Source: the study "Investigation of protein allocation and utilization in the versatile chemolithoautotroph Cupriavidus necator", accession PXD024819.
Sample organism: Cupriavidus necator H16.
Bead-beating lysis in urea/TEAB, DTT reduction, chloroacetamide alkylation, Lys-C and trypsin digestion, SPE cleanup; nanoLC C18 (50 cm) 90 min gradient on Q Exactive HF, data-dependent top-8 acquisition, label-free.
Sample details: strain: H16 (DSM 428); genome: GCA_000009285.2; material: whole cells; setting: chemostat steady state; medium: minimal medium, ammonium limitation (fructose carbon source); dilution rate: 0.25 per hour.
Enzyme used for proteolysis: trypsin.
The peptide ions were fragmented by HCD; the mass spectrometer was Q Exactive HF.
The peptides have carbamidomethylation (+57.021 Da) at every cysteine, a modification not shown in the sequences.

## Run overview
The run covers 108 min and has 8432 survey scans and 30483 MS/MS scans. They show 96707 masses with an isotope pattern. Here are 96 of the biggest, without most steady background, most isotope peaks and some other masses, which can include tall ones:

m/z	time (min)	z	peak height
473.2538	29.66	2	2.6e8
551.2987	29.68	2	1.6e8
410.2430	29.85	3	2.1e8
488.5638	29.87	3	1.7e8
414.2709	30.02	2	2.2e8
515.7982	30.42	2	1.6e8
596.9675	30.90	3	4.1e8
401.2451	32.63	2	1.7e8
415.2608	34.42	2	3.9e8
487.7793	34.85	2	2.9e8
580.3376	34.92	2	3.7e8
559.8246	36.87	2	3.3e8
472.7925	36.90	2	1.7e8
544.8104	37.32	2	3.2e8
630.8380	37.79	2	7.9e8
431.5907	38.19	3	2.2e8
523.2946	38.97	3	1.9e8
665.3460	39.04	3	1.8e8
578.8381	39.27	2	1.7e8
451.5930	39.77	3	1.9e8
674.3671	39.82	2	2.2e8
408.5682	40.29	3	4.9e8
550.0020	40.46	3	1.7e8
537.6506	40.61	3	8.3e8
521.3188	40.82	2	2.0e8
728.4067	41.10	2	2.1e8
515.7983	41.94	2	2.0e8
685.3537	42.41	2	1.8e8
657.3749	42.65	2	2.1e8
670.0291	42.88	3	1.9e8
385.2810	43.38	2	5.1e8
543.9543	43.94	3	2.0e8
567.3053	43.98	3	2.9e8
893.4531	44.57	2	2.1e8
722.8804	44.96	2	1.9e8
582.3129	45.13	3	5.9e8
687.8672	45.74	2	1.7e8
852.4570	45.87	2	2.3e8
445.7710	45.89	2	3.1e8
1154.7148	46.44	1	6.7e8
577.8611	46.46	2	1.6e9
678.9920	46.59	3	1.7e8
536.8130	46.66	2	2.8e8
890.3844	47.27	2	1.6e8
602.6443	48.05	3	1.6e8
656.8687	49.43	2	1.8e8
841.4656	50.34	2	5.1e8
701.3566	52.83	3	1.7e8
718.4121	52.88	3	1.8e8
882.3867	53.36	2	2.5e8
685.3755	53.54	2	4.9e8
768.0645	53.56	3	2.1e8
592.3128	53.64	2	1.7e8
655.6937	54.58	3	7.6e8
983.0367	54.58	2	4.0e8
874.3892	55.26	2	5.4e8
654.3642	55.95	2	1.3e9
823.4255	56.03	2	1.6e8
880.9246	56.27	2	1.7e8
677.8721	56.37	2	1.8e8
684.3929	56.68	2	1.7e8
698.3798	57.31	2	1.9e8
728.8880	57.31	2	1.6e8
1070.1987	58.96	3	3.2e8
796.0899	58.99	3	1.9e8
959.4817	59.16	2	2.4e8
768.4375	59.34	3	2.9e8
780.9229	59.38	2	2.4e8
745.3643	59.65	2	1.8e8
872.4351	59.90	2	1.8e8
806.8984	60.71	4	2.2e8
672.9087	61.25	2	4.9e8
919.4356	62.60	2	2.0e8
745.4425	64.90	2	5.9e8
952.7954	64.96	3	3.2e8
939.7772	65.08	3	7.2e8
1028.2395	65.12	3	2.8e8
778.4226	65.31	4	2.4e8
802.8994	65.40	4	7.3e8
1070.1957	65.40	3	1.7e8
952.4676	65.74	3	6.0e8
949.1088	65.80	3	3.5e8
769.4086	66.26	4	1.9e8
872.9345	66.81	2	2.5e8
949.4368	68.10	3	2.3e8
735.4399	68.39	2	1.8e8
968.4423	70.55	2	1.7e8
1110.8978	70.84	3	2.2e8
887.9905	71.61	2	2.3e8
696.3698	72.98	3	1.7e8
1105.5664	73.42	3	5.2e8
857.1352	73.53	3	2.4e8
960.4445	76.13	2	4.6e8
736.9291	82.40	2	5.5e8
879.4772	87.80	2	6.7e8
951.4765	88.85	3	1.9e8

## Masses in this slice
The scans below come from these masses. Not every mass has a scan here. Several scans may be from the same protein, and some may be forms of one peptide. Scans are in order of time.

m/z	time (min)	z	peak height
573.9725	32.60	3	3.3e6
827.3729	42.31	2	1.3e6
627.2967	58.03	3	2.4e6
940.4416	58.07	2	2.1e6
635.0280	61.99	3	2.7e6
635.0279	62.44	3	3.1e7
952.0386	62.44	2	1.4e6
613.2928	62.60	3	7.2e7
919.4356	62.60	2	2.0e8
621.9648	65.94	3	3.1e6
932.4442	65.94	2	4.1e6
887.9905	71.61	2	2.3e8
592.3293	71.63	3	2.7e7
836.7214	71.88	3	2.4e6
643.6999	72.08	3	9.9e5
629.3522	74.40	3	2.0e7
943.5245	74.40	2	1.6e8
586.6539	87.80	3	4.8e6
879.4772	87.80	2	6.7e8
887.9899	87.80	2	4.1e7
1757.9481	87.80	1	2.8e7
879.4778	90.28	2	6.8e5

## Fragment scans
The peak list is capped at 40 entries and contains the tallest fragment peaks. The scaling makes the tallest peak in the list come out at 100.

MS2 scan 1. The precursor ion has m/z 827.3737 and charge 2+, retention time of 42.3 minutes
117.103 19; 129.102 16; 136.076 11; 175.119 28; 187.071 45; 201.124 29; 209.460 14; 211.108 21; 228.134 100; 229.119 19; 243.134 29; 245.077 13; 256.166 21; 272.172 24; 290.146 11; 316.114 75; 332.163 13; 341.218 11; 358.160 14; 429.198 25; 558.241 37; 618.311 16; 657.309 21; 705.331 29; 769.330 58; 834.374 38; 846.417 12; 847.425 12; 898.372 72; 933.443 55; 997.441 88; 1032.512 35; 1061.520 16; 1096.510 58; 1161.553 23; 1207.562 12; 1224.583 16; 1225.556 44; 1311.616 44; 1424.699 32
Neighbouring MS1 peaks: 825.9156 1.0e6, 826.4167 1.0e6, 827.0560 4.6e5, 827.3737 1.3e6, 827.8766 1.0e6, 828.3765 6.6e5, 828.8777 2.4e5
Assignments:
175.119	y(1)
290.146	y(2)
769.330	y(6)
898.372	y(7)
997.441	y(8)
1096.510	y(9)
1225.556	y(10)
187.071	b(2)
316.114	b(3)
429.198	b(4)
558.241	b(5)
657.309	b(6)
705.331	y(6)-CH4SO
834.374	y(7)-CH4SO
933.443	y(8)-CH4SO
1032.512	y(9)-CH4SO
1161.553	y(10)-CH4SO
201.124	internal-EV-CO
211.108	internal-EV-H2O
229.119	internal-EV
243.134	internal-EL
245.077	internal-DE
358.160	internal-DEL
ID: ADELEVVEGM[Oxidation]QFDR
Match probability: 0.99
Competing matches: n/a

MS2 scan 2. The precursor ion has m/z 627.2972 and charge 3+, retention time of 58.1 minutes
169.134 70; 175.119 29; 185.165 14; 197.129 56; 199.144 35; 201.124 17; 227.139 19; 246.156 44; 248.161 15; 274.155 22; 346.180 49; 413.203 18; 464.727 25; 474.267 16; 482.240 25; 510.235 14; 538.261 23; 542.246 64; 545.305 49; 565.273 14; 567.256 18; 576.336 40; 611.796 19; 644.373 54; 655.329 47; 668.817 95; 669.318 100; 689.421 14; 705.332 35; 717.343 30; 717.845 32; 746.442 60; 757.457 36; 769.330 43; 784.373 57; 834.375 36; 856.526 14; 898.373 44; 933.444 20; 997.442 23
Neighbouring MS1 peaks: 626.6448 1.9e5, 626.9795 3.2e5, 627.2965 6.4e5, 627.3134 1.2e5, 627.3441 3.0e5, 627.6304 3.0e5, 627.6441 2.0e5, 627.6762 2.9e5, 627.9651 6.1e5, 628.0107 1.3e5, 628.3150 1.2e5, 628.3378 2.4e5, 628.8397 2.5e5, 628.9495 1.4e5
Compared with scan 1, the neutral mass is about 226.14 Da heavier. Shared peaks include that scan's y(1), y(6), y(7) and y(8). Shifted by that mass: scan 1's b(2) to 413.203 (b(4) here), b(3) to 542.246 (b(5) here), b(4) to 655.329 (b(6) here), b(5) to 784.373 (b(7) here).
Assignments:
175.119	y(1)
565.273	y(4)
769.330	y(6)
898.373	y(7)
997.442	y(8)
227.139	b(2)
413.203	b(4)
542.246	b(5)
655.329	b(6)
784.373	b(7)
705.332	y(6)-CH4SO
834.375	y(7)-CH4SO
933.444	y(8)-CH4SO
199.144	a(2)
ID: [Delta:H(2)C(2)]-SLADELEVVEGM[Oxidation]QFDR
Match probability: 0.85
Competing matches: n/a

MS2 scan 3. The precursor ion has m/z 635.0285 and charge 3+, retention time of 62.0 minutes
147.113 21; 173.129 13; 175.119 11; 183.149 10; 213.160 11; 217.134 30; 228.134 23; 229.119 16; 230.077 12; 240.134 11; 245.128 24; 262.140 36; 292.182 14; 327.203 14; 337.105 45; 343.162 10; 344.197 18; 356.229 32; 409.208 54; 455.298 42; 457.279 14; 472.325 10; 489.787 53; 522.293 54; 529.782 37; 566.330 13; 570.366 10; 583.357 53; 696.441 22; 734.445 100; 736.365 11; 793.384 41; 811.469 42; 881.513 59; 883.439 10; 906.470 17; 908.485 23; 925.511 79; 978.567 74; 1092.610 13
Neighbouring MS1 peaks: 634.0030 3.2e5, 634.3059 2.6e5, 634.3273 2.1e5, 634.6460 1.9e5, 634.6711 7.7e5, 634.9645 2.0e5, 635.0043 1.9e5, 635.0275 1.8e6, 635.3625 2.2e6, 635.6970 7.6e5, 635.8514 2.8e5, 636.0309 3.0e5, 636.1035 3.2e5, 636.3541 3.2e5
Assignments:
147.113	y(1)
262.140	y(2)
409.208	y(3)
522.293	y(4)
734.445	y(6)
881.513	y(7)
978.567	y(8)
489.787	y(8)²⁺
1092.610	y(9)
356.229	b(3)
455.298	b(4)
583.357	b(5)
292.182	b(5)²⁺
696.441	b(6)
811.469	b(7)
925.511	b(8)
240.134	b(2)-NH3
566.330	b(5)-NH3
908.485	b(8)-NH3
213.160	internal-VL
217.134	internal-PF-CO
228.134	internal-QV
229.119	internal-LD
230.077	internal-DN
245.128	internal-PF
327.203	internal-QVV
343.162	internal-LDN
344.197	internal-PFV
457.279	internal-PFVL
570.366	internal-PFVLL
ID: KQVVQLDNPFVLLFDK
Match probability: 0.99
Competing matches: n/a

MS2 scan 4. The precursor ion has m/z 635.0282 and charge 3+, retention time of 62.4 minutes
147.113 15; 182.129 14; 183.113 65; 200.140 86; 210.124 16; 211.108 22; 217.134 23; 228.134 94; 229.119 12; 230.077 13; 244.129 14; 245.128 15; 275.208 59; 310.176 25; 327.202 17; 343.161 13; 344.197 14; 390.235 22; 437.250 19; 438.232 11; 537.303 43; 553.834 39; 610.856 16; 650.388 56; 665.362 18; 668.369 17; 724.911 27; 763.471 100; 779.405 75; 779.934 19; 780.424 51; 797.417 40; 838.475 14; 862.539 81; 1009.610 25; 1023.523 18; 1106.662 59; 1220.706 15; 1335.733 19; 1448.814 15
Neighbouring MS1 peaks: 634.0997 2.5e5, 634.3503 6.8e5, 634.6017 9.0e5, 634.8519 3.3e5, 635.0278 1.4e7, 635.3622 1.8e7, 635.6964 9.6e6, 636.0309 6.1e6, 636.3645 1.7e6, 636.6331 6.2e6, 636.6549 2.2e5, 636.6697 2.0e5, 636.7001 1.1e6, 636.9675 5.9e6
Assignments:
147.113	y(1)
275.208	y(2)
390.235	y(3)
537.303	y(4)
650.388	y(5)
763.471	y(6)
862.539	y(7)
1009.610	y(8)
1106.662	y(9)
553.834	y(9)²⁺
1220.706	y(10)
610.856	y(10)²⁺
1335.733	y(11)
668.369	y(11)²⁺
1448.814	y(12)
724.911	y(12)²⁺
838.475	y(14)²⁺
228.134	b(2)
327.202	b(3)
797.417	b(7)
779.934	y(13)-H2O²⁺
780.424	y(13)-NH3²⁺
210.124	b(2)-H2O
211.108	b(2)-NH3
310.176	b(3)-NH3
437.250	b(4)-H2O
438.232	b(4)-NH3
665.362	b(6)-H2O
779.405	b(7)-H2O
1023.523	b(9)-H2O
200.140	a(2)
217.134	internal-PF-CO
229.119	internal-LD
230.077	internal-DN
244.129	internal-DK
245.128	internal-PF
343.161	internal-LDN
344.197	internal-PFV
ID: QVVQLDNPFVLLFDKK
Match probability: 0.99
Competing matches: n/a

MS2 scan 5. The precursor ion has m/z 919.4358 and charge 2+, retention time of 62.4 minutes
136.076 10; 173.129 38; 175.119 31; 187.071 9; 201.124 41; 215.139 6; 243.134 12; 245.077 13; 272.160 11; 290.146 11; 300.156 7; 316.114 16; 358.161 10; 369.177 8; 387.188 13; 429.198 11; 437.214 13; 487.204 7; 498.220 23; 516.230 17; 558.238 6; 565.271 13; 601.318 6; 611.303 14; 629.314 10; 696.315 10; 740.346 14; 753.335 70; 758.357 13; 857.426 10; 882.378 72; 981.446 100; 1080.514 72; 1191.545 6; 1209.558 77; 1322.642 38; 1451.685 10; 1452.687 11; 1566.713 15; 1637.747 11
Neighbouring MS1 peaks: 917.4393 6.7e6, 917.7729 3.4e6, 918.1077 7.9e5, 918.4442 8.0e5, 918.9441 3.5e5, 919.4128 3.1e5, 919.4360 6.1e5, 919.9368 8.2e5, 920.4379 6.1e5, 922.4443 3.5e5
Assignments:
175.119	y(1)
290.146	y(2)
437.214	y(3)
565.271	y(4)
696.315	y(5)
753.335	y(6)
882.378	y(7)
981.446	y(8)
1080.514	y(9)
1209.558	y(10)
1322.642	y(11)
1451.685	y(12)
1566.713	y(13)
1637.747	y(14)
201.124	b(2)
272.160	b(3)
387.188	b(4)
516.230	b(5)
629.314	b(6)
758.357	b(7)
857.426	b(8)
1191.545	y(10)-H2O
369.177	b(4)-H2O
498.220	b(5)-H2O
611.303	b(6)-H2O
740.346	b(7)-H2O
173.129	a(2)
601.318	a(6)
187.071	internal-AD
215.139	internal-EL-CO
243.134	internal-EL
245.077	internal-DE
300.156	internal-LAD
316.114	internal-ADE
358.161	internal-DEL
429.198	internal-LADE
487.204	internal-DELE
1452.687	y(12) iso1
ID: SLADELEVVEGMQFDR
Match probability: 0.99
Competing matches: n/a

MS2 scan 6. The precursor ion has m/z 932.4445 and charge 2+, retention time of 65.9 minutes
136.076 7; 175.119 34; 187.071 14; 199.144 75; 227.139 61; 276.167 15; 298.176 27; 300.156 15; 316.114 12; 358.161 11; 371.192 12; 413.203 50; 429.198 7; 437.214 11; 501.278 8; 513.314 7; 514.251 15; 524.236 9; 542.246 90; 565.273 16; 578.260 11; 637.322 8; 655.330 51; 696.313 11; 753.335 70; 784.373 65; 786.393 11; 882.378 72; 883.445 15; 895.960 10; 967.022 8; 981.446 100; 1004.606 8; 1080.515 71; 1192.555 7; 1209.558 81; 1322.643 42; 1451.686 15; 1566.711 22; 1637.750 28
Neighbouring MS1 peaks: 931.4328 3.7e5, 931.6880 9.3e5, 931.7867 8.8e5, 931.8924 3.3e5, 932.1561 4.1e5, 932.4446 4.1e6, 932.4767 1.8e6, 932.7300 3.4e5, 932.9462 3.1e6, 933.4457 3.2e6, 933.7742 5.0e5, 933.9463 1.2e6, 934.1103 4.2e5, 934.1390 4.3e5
Against scan 2, the neutral mass is about 16.00 Da lighter. Recurring here: that scan's b(2), b(4), b(5), b(6), b(7), y(1) and y(4). Shifted by that mass: scan 2's y(6) to 753.335, y(7) to 882.378, y(8) to 981.446.
Assignments:
175.119	y(1)
437.214	y(3)
565.273	y(4)
696.313	y(5)
753.335	y(6)
882.378	y(7)
981.446	y(8)
1080.515	y(9)
1209.558	y(10)
1322.643	y(11)
1451.686	y(12)
1566.711	y(13)
1637.750	y(14)
227.139	b(2)
298.176	b(3)
413.203	b(4)
542.246	b(5)
655.330	b(6)
784.373	b(7)
883.445	b(8)
524.236	b(5)-H2O
637.322	b(6)-H2O
199.144	a(2)
514.251	a(5)
187.071	internal-AD
300.156	internal-LAD
316.114	internal-ADE
358.161	internal-DEL
429.198	internal-LADE
ID: [Delta:H(2)C(2)]-SLADELEVVEGMQFDR
Match probability: 0.85
Competing matches: n/a

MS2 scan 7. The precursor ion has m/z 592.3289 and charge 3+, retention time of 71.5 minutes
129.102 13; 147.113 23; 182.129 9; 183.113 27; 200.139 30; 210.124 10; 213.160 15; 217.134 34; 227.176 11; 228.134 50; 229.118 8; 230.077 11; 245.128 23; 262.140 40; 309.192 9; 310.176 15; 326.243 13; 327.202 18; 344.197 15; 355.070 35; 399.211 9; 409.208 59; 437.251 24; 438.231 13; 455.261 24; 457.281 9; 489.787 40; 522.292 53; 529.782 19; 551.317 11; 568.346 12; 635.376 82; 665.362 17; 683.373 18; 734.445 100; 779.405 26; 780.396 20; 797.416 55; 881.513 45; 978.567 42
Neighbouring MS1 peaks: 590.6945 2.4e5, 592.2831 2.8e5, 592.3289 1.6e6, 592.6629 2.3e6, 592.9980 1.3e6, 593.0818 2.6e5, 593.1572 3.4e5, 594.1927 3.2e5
Against scan 4, the neutral mass is about 128.10 Da lighter. Shared peaks include scan 4's b(2), b(3), b(7) and y(1). Shifted by that mass: scan 4's y(3) to 262.140 (y(2) here), y(4) to 409.208 (y(3) here), y(5) to 522.292 (y(4) here), y(6) to 635.376 (y(5) here), y(7) to 734.445 (y(6) here).
Assignments:
147.113	y(1)
262.140	y(2)
409.208	y(3)
522.292	y(4)
635.376	y(5)
734.445	y(6)
881.513	y(7)
978.567	y(8)
489.787	y(8)²⁺
228.134	b(2)
327.202	b(3)
455.261	b(4)
568.346	b(5)
683.373	b(6)
797.416	b(7)
129.102	y(1)-H2O
210.124	b(2)-H2O
309.192	b(3)-H2O
310.176	b(3)-NH3
437.251	b(4)-H2O
438.231	b(4)-NH3
551.317	b(5)-NH3
665.362	b(6)-H2O
779.405	b(7)-H2O
780.396	b(7)-NH3
200.139	a(2)
213.160	internal-VL
217.134	internal-PF-CO
227.176	internal-LL
229.118	internal-LD
230.077	internal-DN
245.128	internal-PF
326.243	internal-VLL
344.197	internal-PFV
457.281	internal-PFVL
ID: QVVQLDNPFVLLFDK
Match probability: 0.99
Competing matches: n/a

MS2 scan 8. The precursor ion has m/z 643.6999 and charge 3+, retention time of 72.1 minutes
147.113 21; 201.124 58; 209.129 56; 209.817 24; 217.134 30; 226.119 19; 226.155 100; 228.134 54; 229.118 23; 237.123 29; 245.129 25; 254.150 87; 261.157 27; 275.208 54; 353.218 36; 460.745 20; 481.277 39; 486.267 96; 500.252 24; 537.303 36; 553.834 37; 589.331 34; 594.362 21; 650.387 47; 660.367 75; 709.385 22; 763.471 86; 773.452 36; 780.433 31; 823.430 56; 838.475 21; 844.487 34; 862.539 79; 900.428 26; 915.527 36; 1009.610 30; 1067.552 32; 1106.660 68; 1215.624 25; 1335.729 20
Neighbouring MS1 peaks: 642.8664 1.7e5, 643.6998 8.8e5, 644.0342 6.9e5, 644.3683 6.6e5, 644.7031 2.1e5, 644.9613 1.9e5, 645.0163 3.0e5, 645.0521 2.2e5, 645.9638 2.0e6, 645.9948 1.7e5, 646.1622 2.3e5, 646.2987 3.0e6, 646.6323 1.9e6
Relative to scan 4, the neutral mass is about 26.02 Da heavier. Shared peaks include that scan's y(5), y(6), y(7), y(8), y(9), y(9)²⁺, y(11) and y(14)²⁺. Moved by the same mass: that scan's b(2) to 254.150, b(3) to 353.218, b(7) to 823.430.
Assignments:
147.113	y(1)
275.208	y(2)
537.303	y(4)
650.387	y(5)
763.471	y(6)
862.539	y(7)
1009.610	y(8)
1106.660	y(9)
553.834	y(9)²⁺
1335.729	y(11)
838.475	y(14)²⁺
254.150	b(2)
353.218	b(3)
481.277	b(4)
594.362	b(5)
709.385	b(6)
823.430	b(7)
1067.552	b(9)
780.433	y(13)-NH3²⁺
237.123	b(2)-NH3
226.155	a(2)
201.124	internal-LD-CO
217.134	internal-PF-CO
228.134	internal-VQ
229.118	internal-LD
245.129	internal-PF
261.157	internal-LF
ID: [Delta:H(2)C(2)]-QVVQLDNPFVLLFDKK
Match probability: 0.90
Competing matches: n/a

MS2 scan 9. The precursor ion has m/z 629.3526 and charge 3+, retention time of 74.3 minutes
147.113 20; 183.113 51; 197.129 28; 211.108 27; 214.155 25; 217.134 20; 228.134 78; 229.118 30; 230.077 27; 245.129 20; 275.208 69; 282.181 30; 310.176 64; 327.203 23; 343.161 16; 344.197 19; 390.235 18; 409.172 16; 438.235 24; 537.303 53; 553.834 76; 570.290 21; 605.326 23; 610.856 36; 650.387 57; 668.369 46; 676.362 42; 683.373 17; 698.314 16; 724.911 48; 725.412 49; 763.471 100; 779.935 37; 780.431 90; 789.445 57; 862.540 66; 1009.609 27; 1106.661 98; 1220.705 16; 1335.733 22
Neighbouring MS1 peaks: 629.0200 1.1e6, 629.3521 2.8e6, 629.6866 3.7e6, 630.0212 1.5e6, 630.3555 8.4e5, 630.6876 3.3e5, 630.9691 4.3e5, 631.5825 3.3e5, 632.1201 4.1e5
Relative to scan 4, the neutral mass is about 17.03 Da lighter. Recurring here: that scan's y(8), y(9), y(9)²⁺, y(10), y(10)²⁺, y(11), y(11)²⁺ and y(12)²⁺. Moved by the same mass: scan 4's b(2) to 211.108, b(3) to 310.176.
Assignments:
147.113	y(1)
275.208	y(2)
390.235	y(3)
537.303	y(4)
650.387	y(5)
763.471	y(6)
862.540	y(7)
1009.609	y(8)
1106.661	y(9)
553.834	y(9)²⁺
1220.705	y(10)
610.856	y(10)²⁺
1335.733	y(11)
668.369	y(11)²⁺
724.911	y(12)²⁺
211.108	b(2)
310.176	b(3)
438.235	b(4)
779.935	y(13)-H2O²⁺
780.431	y(13)-NH3²⁺
183.113	a(2)
282.181	a(3)
217.134	internal-PF-CO
228.134	internal-VQ
229.118	internal-LD
230.077	internal-DN
245.129	internal-PF
327.203	internal-VVQ
343.161	internal-LDN
344.197	internal-PFV
725.412	y(12)²⁺ iso1
ID: [Gln->pyro-Glu]-QVVQLDNPFVLLFDKK
Match probability: 0.99
Competing matches: n/a

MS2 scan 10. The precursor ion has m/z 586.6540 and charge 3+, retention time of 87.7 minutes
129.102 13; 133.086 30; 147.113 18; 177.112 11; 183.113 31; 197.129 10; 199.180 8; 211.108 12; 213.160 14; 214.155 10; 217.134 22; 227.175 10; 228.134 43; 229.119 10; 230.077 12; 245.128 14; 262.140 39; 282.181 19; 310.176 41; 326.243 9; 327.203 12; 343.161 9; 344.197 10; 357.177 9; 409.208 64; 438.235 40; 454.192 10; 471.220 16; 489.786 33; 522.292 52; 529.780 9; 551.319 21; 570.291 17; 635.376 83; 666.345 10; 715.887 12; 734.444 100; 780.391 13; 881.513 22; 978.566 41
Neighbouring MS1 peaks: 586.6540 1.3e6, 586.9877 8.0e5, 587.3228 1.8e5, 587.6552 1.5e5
Against scan 7, this peptide measures about 17.02 Da lighter. The peaks in common include scan 7's y(2), y(3), y(4), y(5), y(6), y(7), y(8) and y(8)²⁺. Moved by the same mass: scan 7's b(2) to 211.108, b(3) to 310.176, b(4) to 438.235, b(5) to 551.319, b(6) to 666.345.
Assignments:
147.113	y(1)
262.140	y(2)
409.208	y(3)
522.292	y(4)
635.376	y(5)
734.444	y(6)
881.513	y(7)
978.566	y(8)
489.786	y(8)²⁺
211.108	b(2)
310.176	b(3)
438.235	b(4)
551.319	b(5)
666.345	b(6)
780.391	b(7)
129.102	y(1)-H2O
715.887	y(12)-H2O²⁺
183.113	a(2)
282.181	a(3)
199.180	internal-LL-CO
213.160	internal-VL
217.134	internal-PF-CO
227.175	internal-LL
228.134	internal-VQ
229.119	internal-LD
230.077	internal-DN
245.128	internal-PF
326.243	internal-VLL
327.203	internal-VVQ
343.161	internal-LDN
344.197	internal-PFV
357.177	internal-QLD
471.220	internal-QLDN
ID: [Gln->pyro-Glu]-QVVQLDNPFVLLFDK
Match probability: 0.99
Competing matches: n/a

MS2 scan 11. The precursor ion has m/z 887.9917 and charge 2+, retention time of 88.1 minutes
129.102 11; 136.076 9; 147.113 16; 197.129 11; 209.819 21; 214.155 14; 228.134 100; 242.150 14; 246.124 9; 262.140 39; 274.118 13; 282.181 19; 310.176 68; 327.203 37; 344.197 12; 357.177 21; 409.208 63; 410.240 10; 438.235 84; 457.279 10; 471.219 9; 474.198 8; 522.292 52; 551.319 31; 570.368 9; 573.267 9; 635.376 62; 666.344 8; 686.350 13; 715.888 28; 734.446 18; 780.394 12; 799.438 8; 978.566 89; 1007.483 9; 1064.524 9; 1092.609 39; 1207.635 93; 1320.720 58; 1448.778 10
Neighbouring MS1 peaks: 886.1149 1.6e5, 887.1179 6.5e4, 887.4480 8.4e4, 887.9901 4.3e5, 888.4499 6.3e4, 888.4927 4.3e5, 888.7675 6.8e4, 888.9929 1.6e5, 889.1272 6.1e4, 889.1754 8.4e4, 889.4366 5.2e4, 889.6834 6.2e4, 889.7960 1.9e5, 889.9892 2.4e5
The same neutral mass as scan 7, in a different charge state, but 17 min later. Recurring here: that scan's b(3), y(1), y(2), y(3), y(4), y(5), y(6) and y(8).
Assignments:
147.113	y(1)
262.140	y(2)
409.208	y(3)
522.292	y(4)
635.376	y(5)
734.446	y(6)
978.566	y(8)
1092.609	y(9)
1207.635	y(10)
1320.720	y(11)
1448.778	y(12)
228.134	b(2)
327.203	b(3)
129.102	y(1)-H2O
715.888	y(12)-H2O²⁺
310.176	b(3)-NH3
438.235	b(4)-NH3
551.319	b(5)-NH3
666.344	b(6)-NH3
780.394	b(7)-NH3
214.155	internal-QL-CO
242.150	internal-QL
344.197	internal-PFV
357.177	internal-QLD
457.279	internal-PFVL
471.219	internal-QLDN
474.198	internal-DNPF
570.368	internal-PFVLL
ID: QVVQLDNPFVLLFDK
Match probability: 0.99
Competing matches: n/a

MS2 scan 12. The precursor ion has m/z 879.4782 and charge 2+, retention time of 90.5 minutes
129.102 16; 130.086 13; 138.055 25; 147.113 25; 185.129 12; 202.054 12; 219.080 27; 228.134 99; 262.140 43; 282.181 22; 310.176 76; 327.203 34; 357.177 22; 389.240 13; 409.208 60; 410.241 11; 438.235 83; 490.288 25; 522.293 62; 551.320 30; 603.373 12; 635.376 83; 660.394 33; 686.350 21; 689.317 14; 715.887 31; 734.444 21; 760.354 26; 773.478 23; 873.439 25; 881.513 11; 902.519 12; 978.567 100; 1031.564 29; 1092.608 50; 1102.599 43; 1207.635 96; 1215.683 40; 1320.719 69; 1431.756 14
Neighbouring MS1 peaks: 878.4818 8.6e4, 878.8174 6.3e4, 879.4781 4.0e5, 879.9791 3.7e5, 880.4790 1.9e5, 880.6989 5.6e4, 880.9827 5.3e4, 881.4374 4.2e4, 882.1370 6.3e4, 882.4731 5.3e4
Same neutral mass as scan 10, in a different charge state, but 3 min later. Recurring here: that scan's y(1), y(2), y(3), y(4), y(5), y(6), y(7) and y(8).
Assignments:
147.113	y(1)
262.140	y(2)
409.208	y(3)
522.293	y(4)
635.376	y(5)
734.444	y(6)
881.513	y(7)
978.567	y(8)
1092.608	y(9)
1207.635	y(10)
1320.719	y(11)
310.176	b(3)
438.235	b(4)
551.320	b(5)
129.102	y(1)-H2O
130.086	y(1)-NH3
1431.756	y(12)-NH3
715.887	y(12)-H2O²⁺
282.181	a(3)
410.241	a(4)
228.134	internal-VQ
327.203	internal-VVQ
357.177	internal-QLD
ID: [Gln->pyro-Glu]-QVVQLDNPFVLLFDK
Match probability: 0.99
Competing matches: n/a

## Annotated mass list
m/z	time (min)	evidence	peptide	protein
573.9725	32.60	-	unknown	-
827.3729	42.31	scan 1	ADELEVVEGM[Oxidation]QFDR	groEL
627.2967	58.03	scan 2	[Delta:H(2)C(2)]-SLADELEVVEGM[Oxidation]QFDR	groEL
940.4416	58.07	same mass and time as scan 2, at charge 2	[Delta:H(2)C(2)]-SLADELEVVEGM[Oxidation]QFDR	groEL
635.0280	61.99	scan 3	KQVVQLDNPFVLLFDK	groEL
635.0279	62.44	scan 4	QVVQLDNPFVLLFDKK	groEL
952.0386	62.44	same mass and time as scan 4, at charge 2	QVVQLDNPFVLLFDKK	groEL
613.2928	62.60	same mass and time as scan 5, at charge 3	SLADELEVVEGMQFDR	groEL
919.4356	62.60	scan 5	SLADELEVVEGMQFDR	groEL
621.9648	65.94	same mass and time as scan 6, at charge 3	[Delta:H(2)C(2)]-SLADELEVVEGMQFDR	groEL
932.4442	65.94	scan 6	[Delta:H(2)C(2)]-SLADELEVVEGMQFDR	groEL
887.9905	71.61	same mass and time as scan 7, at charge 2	QVVQLDNPFVLLFDK	groEL
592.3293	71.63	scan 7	QVVQLDNPFVLLFDK	groEL
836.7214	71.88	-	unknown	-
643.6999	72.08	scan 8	[Delta:H(2)C(2)]-QVVQLDNPFVLLFDKK	groEL
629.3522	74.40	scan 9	[Gln->pyro-Glu]-QVVQLDNPFVLLFDKK	groEL
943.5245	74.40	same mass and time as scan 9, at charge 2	[Gln->pyro-Glu]-QVVQLDNPFVLLFDKK	groEL
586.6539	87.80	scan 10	[Gln->pyro-Glu]-QVVQLDNPFVLLFDK	groEL
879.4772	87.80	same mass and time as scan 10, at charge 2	[Gln->pyro-Glu]-QVVQLDNPFVLLFDK	groEL
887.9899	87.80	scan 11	QVVQLDNPFVLLFDK	groEL
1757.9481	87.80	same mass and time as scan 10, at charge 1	[Gln->pyro-Glu]-QVVQLDNPFVLLFDK	groEL
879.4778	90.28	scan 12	[Gln->pyro-Glu]-QVVQLDNPFVLLFDK	groEL

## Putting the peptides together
- Scans 1, 2, 3, 4, 5, 6, 7, 8, 9, 10, 11 and 12: 5 peptides of Chaperonin GroEL (groEL, Q0KDR7). These scans cover residues 182-197 and 210-226 of its 547 residues.